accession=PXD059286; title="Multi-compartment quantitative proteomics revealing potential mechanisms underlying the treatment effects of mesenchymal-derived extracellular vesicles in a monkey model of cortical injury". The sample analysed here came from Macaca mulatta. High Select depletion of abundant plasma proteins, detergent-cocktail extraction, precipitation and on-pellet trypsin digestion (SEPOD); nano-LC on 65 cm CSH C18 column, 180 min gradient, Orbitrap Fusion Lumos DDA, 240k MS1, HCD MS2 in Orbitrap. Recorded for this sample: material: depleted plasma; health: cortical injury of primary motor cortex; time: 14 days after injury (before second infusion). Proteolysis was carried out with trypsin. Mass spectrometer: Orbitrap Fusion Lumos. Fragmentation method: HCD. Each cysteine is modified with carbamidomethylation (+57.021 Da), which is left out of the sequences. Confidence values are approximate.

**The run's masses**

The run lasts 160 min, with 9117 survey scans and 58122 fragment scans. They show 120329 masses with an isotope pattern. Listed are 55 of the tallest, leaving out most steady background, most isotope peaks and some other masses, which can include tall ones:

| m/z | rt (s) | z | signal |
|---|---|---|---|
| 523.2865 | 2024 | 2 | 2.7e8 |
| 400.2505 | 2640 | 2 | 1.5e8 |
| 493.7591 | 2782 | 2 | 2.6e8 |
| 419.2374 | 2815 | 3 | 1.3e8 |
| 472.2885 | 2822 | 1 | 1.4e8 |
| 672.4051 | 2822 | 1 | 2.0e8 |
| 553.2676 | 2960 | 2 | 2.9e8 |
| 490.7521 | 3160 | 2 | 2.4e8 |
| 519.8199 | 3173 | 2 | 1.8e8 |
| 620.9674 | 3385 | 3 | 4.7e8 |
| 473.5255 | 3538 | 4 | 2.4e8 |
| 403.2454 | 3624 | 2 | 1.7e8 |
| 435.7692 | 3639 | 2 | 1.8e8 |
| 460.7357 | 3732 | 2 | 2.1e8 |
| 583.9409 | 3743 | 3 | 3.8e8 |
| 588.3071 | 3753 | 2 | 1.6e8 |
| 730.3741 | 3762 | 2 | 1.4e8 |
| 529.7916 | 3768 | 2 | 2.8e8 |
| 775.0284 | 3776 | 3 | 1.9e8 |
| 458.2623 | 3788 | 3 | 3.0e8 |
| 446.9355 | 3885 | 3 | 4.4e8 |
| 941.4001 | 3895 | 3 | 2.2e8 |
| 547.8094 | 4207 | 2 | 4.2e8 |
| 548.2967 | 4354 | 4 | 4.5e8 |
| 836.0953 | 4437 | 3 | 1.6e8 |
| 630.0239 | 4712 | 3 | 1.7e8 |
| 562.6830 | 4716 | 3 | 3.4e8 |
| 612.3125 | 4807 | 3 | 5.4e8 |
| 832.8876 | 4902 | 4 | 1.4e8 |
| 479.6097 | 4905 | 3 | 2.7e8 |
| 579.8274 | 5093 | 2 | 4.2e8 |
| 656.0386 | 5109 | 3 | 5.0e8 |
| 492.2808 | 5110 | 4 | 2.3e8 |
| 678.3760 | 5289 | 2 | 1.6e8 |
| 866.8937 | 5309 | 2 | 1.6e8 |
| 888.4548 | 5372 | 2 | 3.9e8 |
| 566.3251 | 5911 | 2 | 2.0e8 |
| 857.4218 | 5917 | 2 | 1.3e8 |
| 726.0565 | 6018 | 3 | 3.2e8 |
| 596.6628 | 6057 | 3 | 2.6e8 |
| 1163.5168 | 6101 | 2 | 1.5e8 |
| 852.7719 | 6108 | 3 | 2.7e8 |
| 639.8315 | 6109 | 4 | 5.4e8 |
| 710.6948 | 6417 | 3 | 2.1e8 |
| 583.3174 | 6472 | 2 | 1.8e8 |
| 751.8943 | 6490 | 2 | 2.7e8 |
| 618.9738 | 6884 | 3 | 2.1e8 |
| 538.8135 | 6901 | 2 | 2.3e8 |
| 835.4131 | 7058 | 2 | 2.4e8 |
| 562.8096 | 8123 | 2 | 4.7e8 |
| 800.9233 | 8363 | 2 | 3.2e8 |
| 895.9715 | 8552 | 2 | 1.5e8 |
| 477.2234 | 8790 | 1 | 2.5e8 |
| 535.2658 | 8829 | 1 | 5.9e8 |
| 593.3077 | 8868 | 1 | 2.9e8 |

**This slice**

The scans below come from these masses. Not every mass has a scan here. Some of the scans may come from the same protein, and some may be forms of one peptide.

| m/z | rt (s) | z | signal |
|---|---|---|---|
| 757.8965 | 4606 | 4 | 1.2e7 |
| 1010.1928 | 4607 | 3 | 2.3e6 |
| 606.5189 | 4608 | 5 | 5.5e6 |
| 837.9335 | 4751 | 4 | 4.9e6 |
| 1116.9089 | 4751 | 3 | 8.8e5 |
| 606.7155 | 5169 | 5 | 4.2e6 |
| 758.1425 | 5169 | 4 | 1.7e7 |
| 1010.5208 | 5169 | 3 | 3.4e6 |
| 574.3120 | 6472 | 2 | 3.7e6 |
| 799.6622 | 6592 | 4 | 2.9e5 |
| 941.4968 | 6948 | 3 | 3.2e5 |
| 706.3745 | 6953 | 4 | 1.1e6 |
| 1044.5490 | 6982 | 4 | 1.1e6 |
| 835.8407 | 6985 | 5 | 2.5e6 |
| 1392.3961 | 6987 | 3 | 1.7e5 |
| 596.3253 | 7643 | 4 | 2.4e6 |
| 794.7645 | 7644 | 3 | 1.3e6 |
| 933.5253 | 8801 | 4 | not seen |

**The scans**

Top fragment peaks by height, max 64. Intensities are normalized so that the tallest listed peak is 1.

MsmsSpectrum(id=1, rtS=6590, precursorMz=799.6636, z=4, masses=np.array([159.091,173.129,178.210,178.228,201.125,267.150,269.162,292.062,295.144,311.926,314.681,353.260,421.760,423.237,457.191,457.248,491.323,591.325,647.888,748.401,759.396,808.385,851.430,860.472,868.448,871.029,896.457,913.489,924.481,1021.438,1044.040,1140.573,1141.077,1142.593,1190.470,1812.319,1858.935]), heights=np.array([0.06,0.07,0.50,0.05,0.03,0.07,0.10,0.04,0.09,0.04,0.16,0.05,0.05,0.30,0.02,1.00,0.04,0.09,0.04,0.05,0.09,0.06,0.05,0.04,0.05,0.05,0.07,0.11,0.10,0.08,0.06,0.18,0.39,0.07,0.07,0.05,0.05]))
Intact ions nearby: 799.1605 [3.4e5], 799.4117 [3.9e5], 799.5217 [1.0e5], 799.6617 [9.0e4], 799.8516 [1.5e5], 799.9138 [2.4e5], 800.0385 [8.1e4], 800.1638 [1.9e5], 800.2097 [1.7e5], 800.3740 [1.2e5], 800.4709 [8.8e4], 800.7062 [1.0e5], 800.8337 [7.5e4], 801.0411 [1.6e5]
Fragment ions: no assignments
First choice: unknown

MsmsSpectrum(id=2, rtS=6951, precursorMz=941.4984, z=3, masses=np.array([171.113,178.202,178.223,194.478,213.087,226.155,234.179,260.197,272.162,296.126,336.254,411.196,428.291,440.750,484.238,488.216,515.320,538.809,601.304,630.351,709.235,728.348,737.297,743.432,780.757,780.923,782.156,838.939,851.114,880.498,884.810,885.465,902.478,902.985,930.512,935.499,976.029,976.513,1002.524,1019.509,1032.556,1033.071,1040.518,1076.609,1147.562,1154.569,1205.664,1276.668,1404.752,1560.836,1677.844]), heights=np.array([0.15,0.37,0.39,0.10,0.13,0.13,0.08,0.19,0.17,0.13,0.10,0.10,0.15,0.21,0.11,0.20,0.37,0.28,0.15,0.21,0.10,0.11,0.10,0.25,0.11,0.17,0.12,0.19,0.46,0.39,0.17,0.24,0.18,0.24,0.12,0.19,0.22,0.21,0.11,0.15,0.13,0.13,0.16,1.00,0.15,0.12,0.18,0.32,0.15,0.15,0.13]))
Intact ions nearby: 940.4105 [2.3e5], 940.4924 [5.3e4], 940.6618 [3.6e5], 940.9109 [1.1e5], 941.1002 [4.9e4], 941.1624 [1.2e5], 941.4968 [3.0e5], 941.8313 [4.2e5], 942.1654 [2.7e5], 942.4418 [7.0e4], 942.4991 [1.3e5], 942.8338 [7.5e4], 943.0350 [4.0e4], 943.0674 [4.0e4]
Fragment ions: 171.11: b2 | 213.09: PD internal | 260.20: y2 | 272.16: b3 | 428.29: y4 | 440.75: y8^2 | 484.24: b5 | 488.22: PDFQ internal | 515.32: y5 | 538.81: y10^2 | 630.35: y6 | 743.43: y7 | 780.92: y15^2 | 851.11: y23^3 | 880.50: y8 | 902.48: y17^2 | 902.99: y17^2+i | 935.50: precursor-18^3 | 976.03: y18^2 | 1019.51: b9 | 1032.56: y19^2 | 1040.52: b19^2 | 1076.61: y10 | 1154.57: b21^2 | 1205.66: y11 | 1404.75: y13 | 1560.84: y15
First choice: LGTPDFQLFKN[Deamidated]GVAQEPVHLDSPAIK, 95%
Source protein: Alpha-1-B glycoprotein (A1BG, F7FJQ0)

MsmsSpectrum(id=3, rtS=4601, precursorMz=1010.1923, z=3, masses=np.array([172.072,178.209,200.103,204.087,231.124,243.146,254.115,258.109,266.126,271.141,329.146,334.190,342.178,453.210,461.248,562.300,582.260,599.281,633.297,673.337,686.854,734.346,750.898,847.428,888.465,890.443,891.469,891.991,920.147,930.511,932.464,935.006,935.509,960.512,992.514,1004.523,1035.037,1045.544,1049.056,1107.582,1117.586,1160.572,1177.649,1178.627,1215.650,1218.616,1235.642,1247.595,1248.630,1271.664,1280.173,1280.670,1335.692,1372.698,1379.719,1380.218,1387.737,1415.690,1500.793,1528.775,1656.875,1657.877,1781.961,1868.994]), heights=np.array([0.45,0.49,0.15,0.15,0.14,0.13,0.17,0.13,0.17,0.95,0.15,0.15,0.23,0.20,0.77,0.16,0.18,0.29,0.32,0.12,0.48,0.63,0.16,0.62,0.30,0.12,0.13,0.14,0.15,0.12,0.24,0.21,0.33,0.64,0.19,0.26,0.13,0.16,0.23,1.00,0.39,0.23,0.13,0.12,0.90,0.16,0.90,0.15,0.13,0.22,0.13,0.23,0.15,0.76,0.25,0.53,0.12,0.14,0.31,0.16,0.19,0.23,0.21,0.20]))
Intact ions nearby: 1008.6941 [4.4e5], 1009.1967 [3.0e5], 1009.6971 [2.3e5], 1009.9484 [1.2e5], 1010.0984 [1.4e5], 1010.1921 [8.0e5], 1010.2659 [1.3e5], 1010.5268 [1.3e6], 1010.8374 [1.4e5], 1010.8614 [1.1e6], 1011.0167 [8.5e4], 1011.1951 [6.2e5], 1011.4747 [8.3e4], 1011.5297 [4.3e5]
Fragment ions: 172.07: b2 | 200.10: AQ internal | 231.12: y4^2 | 243.15: a3 | 254.12: b3-17 | 258.11: QE internal | 266.13: HQ internal | 271.14: b3 | 329.15: AQE internal | 334.19: PVH internal | 342.18: b4 | 453.21: b5-17 | 461.25: y4 | 562.30: PVHLD internal | 582.26: b6-17 | 599.28: b6 | 633.30: y6 | 686.85: y12^2 | 734.35: y7 | 750.90: y13^2 | 847.43: y8 | 888.47: b17-18^2 | 920.15: y25^3 | 932.46: b9 | 935.01: y17^2 | 935.51: y17^2+i | 960.51: y9 | 992.51: y18^2 | 1004.52: precursor-17^3 | 1035.04: b19^2 | 1045.54: b10 | 1049.06: y19^2 | 1107.58: y10 | 1117.59: y20^2 | 1160.57: b11 | 1215.65: y22^2 | 1218.62: y11-17 | 1235.64: y11 | 1247.60: b12 | 1271.66: y23-17^2 | 1280.17: y23^2 | 1280.67: y23^2+i | 1335.69: y24-17^2 | 1372.70: y12 | 1379.72: y25^2 | 1380.22: y25^2+i | 1415.69: b14 | 1500.79: y13 | 1528.78: b15 | 1656.88: b16 | 1657.88: b16+i | 1781.96: y16 | 1868.99: y17
First choice: NGVAQEPVHLDSPAIKHQFLLTGDTQGR, 99%
Source protein: Alpha-1-B glycoprotein (A1BG, F7FJQ0)

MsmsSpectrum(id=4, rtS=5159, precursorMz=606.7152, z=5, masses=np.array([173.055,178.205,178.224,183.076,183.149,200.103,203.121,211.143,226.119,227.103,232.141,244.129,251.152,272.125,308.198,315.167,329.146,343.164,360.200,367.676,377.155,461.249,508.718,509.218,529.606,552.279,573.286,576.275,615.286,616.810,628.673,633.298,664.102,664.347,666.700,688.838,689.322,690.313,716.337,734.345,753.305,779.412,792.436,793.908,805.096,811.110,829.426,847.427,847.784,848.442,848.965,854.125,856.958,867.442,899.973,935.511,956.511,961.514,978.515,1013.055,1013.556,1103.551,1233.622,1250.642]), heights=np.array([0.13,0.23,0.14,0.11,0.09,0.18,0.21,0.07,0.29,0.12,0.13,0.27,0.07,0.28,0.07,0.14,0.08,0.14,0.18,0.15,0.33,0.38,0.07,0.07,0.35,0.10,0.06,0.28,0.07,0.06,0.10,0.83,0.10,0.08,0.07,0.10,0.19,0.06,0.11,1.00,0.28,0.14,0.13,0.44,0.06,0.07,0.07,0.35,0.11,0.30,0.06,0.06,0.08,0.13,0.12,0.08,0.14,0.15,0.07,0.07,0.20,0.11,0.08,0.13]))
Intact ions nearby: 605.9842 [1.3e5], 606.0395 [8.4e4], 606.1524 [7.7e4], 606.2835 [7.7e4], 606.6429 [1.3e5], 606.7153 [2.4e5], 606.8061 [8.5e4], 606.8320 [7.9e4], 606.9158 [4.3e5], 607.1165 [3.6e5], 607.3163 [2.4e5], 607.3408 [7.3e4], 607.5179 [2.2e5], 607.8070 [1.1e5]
Against scan 3, this peptide measures about 0.98 Da heavier. Shared peaks include that scan's y4, y6, y7 and y8. Moved by the same mass: scan 3's b2 to 173.06, b3 to 272.13, b4 to 343.16.
Fragment ions: 173.06: b2 | 200.10: AQ internal | 227.10: EP internal | 232.14: y2 | 244.13: a3 | 251.15: HL internal | 272.13: b3 | 315.17: a4 | 329.15: AQE internal | 343.16: b4 | 360.20: y3 | 367.68: y7^2 | 461.25: y4 | 576.28: y5 | 615.29: y6-18 | 633.30: y6 | 716.34: y7-18 | 734.35: y7 | 829.43: b16^2 | 847.43: y8
First choice: N[Deamidated]GVAQEPVHLDSPAIKHQFLLTGDTQGR, 90%
Source protein: Alpha-1-B glycoprotein (A1BG, F7FJQ0)

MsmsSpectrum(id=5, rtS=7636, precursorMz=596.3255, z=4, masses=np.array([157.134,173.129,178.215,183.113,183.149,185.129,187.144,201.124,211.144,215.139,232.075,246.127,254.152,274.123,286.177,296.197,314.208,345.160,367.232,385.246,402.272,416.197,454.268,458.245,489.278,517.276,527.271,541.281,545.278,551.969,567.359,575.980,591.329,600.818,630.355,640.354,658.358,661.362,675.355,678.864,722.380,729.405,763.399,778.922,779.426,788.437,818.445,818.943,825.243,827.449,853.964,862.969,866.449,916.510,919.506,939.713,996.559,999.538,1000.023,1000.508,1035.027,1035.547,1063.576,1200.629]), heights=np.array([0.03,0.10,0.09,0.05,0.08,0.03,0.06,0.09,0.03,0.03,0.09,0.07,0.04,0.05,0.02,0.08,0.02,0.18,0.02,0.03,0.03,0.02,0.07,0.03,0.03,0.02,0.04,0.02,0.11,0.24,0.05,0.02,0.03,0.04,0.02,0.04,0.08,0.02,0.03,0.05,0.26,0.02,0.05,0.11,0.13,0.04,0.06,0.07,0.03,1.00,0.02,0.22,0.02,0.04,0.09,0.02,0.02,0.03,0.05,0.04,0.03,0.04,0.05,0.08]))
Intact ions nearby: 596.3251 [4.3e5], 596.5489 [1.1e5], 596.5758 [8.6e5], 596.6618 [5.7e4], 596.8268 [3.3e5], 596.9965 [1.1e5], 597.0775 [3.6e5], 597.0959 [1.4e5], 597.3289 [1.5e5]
Fragment ions: 157.13: LA-28 internal | 173.13: a2 | 183.11: b2-18 | 183.15: PL-28 internal | 185.13: LA internal | 187.14: TL-28 internal | 201.12: b2 | 211.14: PL internal | 215.14: TL internal | 232.08: AC internal | 246.13: CL-28 internal | 274.12: CL internal | 286.18: TLA internal | 296.20: b3-18 | 314.21: b3 | 345.16: LAC internal | 367.23: b4-18 | 385.25: b4 | 416.20: ACLA internal | 454.27: PLSGV internal | 458.25: LACL internal | 489.28: y4 | 527.27: b5-18 | 545.28: b5 | 551.97: y14^3 | 591.33: PLSGVH internal | 600.82: y9^2 | 640.35: b6-18 | 658.36: b6 | 675.36: y5 | 678.86: y11^2 | 722.38: y12^2 | 729.41: b7 | 778.92: y13^2 | 779.43: y13^2+i | 788.44: y6 | 818.45: y14-18^2 | 818.94: y14-17^2 | 827.45: y14^2 | 853.96: y15-18^2 | 862.97: y15^2 | 916.51: y7 | 919.51: y16^2 | 1063.58: y8 | 1200.63: y9
First choice: VTLACLAPLSGVHFQLWRGEK, 99%
Source protein: Alpha-1-B glycoprotein (A1BG, F7FJQ0)

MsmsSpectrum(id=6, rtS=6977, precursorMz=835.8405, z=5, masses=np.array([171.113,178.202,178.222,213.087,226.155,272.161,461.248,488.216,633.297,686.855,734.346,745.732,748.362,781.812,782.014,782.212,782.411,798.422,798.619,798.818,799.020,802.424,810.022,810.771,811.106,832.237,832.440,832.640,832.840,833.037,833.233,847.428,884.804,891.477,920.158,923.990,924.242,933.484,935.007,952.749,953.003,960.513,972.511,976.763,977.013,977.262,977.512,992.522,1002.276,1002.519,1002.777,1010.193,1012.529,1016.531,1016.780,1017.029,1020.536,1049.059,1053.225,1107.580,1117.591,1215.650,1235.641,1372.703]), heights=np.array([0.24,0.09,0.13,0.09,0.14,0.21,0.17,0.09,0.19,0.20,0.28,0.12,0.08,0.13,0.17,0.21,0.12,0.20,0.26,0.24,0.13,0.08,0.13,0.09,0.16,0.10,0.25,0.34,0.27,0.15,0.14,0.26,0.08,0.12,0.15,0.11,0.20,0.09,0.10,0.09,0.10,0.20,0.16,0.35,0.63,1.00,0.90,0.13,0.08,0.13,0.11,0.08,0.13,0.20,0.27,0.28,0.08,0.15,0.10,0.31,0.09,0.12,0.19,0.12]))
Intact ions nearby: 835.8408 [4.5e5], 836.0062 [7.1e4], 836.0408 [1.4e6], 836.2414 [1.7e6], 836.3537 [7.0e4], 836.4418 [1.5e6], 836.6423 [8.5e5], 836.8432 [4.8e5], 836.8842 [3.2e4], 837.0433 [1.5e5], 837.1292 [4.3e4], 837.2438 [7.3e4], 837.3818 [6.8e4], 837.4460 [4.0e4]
Compared with scan 3, the neutral mass is about 1146.61 Da heavier. Recurring here: scan 3's y12, y12^2, y17^2, y18^2, y19^2, y20^2, y22^2 and y25^3.
Fragment ions: 171.11: b2 | 272.16: b3 | 461.25: y4 | 488.22: PDFQ internal | 633.30: y6 | 686.86: y12^2 | 734.35: y7 | 810.77: y22^3 | 811.11: y22^3+i | 832.24: precursor-18^5 | 832.44: precursor-17^5 | 832.64: precursor-17^5+i | 832.84: precursor-17^5+2i | 833.04: precursor-17^5+3i | 847.43: y8 | 920.16: y25^3 | 935.01: y17^2 | 960.51: y9 | 992.52: y18^2 | 1010.19: y28^3 | 1049.06: y19^2 | 1107.58: y10 | 1117.59: y20^2 | 1215.65: y22^2 | 1235.64: y11 | 1372.70: y12
First choice: LGTPDFQLFKNGVAQEPVHLDSPAIKHQFLLTGDTQGR, 90%
Source protein: Alpha-1-B glycoprotein (A1BG, F7FJQ0)

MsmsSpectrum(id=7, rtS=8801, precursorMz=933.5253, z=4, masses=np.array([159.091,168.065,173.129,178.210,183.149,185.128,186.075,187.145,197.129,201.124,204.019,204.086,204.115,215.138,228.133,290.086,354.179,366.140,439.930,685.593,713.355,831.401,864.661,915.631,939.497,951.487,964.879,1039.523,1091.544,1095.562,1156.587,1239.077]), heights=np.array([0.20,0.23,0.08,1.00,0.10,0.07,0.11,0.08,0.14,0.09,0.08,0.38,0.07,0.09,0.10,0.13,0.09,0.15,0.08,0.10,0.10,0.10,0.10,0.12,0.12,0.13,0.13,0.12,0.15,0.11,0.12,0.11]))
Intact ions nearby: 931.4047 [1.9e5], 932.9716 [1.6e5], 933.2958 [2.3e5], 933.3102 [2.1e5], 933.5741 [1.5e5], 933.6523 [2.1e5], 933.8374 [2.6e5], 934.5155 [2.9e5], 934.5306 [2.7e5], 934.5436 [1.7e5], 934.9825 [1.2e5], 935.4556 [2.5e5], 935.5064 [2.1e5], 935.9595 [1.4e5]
Fragment ions: no assignments
First choice: unidentified

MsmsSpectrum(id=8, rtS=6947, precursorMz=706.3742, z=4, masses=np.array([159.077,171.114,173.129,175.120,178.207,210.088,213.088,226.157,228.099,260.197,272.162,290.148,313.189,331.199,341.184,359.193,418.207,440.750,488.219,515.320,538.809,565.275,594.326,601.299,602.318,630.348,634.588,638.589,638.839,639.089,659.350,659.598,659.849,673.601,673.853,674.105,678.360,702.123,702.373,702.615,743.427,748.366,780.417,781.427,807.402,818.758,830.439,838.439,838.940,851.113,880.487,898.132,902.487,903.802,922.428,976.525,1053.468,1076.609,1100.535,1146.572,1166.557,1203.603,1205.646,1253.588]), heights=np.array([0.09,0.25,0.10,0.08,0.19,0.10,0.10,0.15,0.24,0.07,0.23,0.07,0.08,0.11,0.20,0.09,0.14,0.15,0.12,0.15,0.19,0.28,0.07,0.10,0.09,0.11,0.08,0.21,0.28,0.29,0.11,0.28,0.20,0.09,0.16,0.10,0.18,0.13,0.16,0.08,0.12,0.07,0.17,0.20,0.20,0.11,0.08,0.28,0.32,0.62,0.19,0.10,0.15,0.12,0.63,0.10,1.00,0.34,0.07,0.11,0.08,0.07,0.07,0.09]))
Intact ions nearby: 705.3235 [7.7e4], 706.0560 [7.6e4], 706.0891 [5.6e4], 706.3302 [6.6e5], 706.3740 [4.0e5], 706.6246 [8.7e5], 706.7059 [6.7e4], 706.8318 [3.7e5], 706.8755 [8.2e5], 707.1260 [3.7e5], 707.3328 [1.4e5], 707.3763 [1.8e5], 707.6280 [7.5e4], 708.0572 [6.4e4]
The same neutral mass as scan 2, in a different charge state and at about the same time. Shared peaks include that scan's y7, y8, y8^2, y10, y10^2, y11, y17^2 and y23^3.
Fragment ions: 171.11: b2 | 260.20: y2 | 272.16: b3 | 440.75: y8^2 | 515.32: y5 | 538.81: y10^2 | 594.33: y11-18^2 | 601.30: PDFQL internal | 630.35: y6 | 638.59: y23^4 | 638.84: y23^4+i | 639.09: y23^4+2i | 702.12: precursor-17^4 | 702.37: precursor-17^4+i | 743.43: y7 | 748.37: PDFQLF internal | 780.42: y21^3 | 818.76: y22^3 | 838.44: y16^2 | 838.94: y16^2+i | 851.11: y23^3 | 880.49: y8 | 902.49: y17^2 | 903.80: y25^3 | 1076.61: y10 | 1205.65: y11
First choice: LGTPDFQLFKN[Deamidated]GVAQEPVHLDSPAIK, 80% or LGTPDFQLFKNGVAQ[Deamidated]EPVHLDSPAIK, 15%
The doubt is over which residue is modified.
Source protein: Alpha-1-B glycoprotein (A1BG, F7FJQ0)

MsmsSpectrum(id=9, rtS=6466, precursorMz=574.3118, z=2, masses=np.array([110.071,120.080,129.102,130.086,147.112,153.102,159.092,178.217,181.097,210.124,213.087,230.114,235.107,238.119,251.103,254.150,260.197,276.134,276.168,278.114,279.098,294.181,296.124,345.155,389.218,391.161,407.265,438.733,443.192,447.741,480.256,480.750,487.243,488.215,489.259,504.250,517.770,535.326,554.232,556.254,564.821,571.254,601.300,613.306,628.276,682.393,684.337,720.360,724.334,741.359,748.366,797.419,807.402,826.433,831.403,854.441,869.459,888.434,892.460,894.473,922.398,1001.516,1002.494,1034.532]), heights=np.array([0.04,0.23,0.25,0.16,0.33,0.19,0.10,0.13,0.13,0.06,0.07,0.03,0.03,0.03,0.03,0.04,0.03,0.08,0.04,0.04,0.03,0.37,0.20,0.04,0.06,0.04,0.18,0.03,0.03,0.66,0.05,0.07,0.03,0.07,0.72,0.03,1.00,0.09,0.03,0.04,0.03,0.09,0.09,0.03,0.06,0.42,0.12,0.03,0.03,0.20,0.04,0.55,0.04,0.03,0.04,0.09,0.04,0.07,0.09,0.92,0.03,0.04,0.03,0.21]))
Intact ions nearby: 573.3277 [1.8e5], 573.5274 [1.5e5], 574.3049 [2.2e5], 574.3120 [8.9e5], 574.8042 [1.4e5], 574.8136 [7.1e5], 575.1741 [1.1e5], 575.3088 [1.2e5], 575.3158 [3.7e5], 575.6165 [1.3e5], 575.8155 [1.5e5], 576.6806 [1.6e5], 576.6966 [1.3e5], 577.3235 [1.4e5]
Fragment ions: 120.08: imm(F) | 129.10: y1-18 | 130.09: y1-17 | 147.11: y1 | 153.10: b2-18 | 181.10: T[Dehydrated]P internal | 213.09: PD internal | 238.12: GT[Dehydrated]P internal | 254.15: b3 | 276.13: FQ internal | 276.17: y2-18 | 278.11: T[Dehydrated]PD-18 internal | 294.18: y2 | 296.12: T[Dehydrated]PD internal | 389.22: FQL internal | 391.16: DFQ internal | 407.27: y3 | 438.73: y7-18^2 | 443.19: T[Dehydrated]PDF internal | 447.74: y7^2 | 480.26: y8-18^2 | 480.75: y8-17^2 | 488.22: PDFQ internal | 489.26: y8^2 | 517.77: y9^2 | 535.33: y4 | 601.30: PDFQL internal | 682.39: y5 | 724.33: b7-17 | 741.36: b7 | 748.37: PDFQLF internal | 797.42: y6 | 854.44: b8 | 894.47: y7 | 1001.52: b9 | 1034.53: y9
First choice: LGT[Dehydrated]PDFQLFK, 85%
Source protein: Alpha-1-B glycoprotein (A1BG, F7FJQ0)

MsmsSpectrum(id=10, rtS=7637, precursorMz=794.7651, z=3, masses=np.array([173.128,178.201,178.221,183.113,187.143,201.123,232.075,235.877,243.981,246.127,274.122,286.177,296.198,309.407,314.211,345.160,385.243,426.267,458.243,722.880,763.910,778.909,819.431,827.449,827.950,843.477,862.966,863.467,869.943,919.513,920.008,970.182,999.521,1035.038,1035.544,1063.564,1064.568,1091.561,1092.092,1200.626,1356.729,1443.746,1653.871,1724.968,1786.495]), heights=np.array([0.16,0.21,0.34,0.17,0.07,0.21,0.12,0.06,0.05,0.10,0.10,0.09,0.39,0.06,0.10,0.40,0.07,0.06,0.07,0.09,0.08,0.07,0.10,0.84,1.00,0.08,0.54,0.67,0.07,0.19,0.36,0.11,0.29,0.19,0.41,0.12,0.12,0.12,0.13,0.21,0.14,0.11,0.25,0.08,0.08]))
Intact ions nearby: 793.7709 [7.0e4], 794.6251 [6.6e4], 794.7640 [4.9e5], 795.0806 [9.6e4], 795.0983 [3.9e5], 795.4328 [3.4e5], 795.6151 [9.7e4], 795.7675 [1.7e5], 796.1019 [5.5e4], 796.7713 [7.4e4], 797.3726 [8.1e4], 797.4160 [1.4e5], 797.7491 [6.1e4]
Same neutral mass as scan 5, at another charge and at about the same time. Shared peaks include scan 5's b3, b4, y8, y9, y13^2, y14^2, y15^2 and y16^2.
Fragment ions: 173.13: a2 | 183.11: b2-18 | 201.12: b2 | 232.08: AC internal | 246.13: CL-28 internal | 274.12: CL internal | 286.18: TLA internal | 296.20: b3-18 | 314.21: b3 | 345.16: LAC internal | 385.24: b4 | 458.24: LACL internal | 778.91: y13^2 | 827.45: y14^2 | 827.95: y14^2+i | 862.97: y15^2 | 863.47: y15^2+i | 919.51: y16^2 | 920.01: y16^2+i | 999.52: y17^2 | 1035.04: y18^2 | 1035.54: y18^2+i | 1063.56: y8 | 1064.57: y8+i | 1200.63: y9 | 1356.73: y11 | 1443.75: y12 | 1653.87: y14
First choice: VTLACLAPLSGVHFQLWRGEK, 99%
Source protein: Alpha-1-B glycoprotein (A1BG, F7FJQ0)

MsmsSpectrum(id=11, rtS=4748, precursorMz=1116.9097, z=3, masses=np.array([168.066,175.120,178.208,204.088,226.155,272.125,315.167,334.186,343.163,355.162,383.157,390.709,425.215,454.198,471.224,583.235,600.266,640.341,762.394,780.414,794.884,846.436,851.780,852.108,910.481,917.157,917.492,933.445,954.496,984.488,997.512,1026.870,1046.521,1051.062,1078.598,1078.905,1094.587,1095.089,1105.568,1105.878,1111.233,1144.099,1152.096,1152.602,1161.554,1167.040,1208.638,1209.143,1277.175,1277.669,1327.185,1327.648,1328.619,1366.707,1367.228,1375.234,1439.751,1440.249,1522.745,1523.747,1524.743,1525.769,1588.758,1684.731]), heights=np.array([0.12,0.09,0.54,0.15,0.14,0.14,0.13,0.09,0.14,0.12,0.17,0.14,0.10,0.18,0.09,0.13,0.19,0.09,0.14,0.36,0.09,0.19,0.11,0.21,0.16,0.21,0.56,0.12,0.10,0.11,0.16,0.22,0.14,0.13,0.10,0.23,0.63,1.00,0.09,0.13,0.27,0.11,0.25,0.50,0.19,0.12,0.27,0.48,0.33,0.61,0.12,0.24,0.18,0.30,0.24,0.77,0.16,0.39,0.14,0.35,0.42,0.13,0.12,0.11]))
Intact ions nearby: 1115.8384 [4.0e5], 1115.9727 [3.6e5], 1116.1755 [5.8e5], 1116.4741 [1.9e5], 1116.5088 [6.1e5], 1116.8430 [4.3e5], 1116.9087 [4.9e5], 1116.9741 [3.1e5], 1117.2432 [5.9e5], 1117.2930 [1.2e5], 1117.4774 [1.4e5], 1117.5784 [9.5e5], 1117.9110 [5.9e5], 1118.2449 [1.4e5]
Relative to scan 4, this peptide measures about 319.17 Da heavier. The peaks in common include scan 4's b3 and b4. Shifted by that mass: scan 4's y4 to 780.41 (y6 here).
Fragment ions: 175.12: y1 | 272.13: b3 | 315.17: a4 | 334.19: PVH internal | 343.16: b4 | 355.16: QEP internal | 390.71: y6^2 | 454.20: b5-17 | 471.22: b5 | 583.24: b6-17 | 600.27: b6 | 640.34: y11^2 | 762.39: y6-18 | 780.41: y6 | 846.44: y14^2 | 910.48: y15^2 | 933.45: b9 | 1046.52: b10 | 1051.06: y18^2 | 1094.59: y19^2 | 1095.09: y19^2+i | 1111.23: precursor-17^3 | 1152.10: y20^2 | 1152.60: y20^2+i | 1161.55: b11 | 1208.64: y21^2 | 1209.14: y21^2+i | 1277.18: y22^2 | 1277.67: y22^2+i | 1327.19: b25-17^2 | 1328.62: b13-17 | 1366.71: y24-17^2 | 1375.23: y24^2 | 1439.75: y25^2 | 1440.25: y25^2+i
First choice: N[Deamidated]GVAQEPVHLDSPAIKHQFLLTGDTQGRYR, 85%
Source protein: Alpha-1-B glycoprotein (A1BG, F7FJQ0)

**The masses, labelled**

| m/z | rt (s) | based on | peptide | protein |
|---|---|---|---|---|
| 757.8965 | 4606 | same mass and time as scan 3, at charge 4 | NGVAQEPVHLDSPAIKHQFLLTGDTQGR | A1BG |
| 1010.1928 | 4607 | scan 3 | NGVAQEPVHLDSPAIKHQFLLTGDTQGR | A1BG |
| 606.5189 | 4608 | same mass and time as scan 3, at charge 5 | NGVAQEPVHLDSPAIKHQFLLTGDTQGR | A1BG |
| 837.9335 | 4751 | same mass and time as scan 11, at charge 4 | N[Deamidated]GVAQEPVHLDSPAIKHQFLLTGDTQGRYR | A1BG |
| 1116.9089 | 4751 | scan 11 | N[Deamidated]GVAQEPVHLDSPAIKHQFLLTGDTQGRYR | A1BG |
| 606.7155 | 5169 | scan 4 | N[Deamidated]GVAQEPVHLDSPAIKHQFLLTGDTQGR | A1BG |
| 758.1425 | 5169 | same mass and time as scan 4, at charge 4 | N[Deamidated]GVAQEPVHLDSPAIKHQFLLTGDTQGR | A1BG |
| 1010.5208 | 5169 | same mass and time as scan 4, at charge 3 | N[Deamidated]GVAQEPVHLDSPAIKHQFLLTGDTQGR | A1BG |
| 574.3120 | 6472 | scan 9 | LGT[Dehydrated]PDFQLFK | A1BG |
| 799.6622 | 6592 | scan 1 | unknown | - |
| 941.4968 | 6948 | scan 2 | LGTPDFQLFKN[Deamidated]GVAQEPVHLDSPAIK | A1BG |
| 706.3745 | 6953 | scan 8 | LGTPDFQLFKN[Deamidated]GVAQEPVHLDSPAIK (site uncertain) | A1BG |
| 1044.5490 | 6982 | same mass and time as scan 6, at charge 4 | LGTPDFQLFKNGVAQEPVHLDSPAIKHQFLLTGDTQGR | A1BG |
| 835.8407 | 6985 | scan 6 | LGTPDFQLFKNGVAQEPVHLDSPAIKHQFLLTGDTQGR | A1BG |
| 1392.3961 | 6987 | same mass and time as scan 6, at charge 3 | LGTPDFQLFKNGVAQEPVHLDSPAIKHQFLLTGDTQGR | A1BG |
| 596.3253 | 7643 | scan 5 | VTLACLAPLSGVHFQLWRGEK | A1BG |
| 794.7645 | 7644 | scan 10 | VTLACLAPLSGVHFQLWRGEK | A1BG |
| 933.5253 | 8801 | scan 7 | unknown | - |

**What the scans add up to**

- Scans 2, 3, 4, 5, 6, 8, 9, 10 and 11: 6 peptides of Alpha-1-B glycoprotein (A1BG, F7FJQ0). These scans cover residues 101-140 and 276-296 of its 549 residues.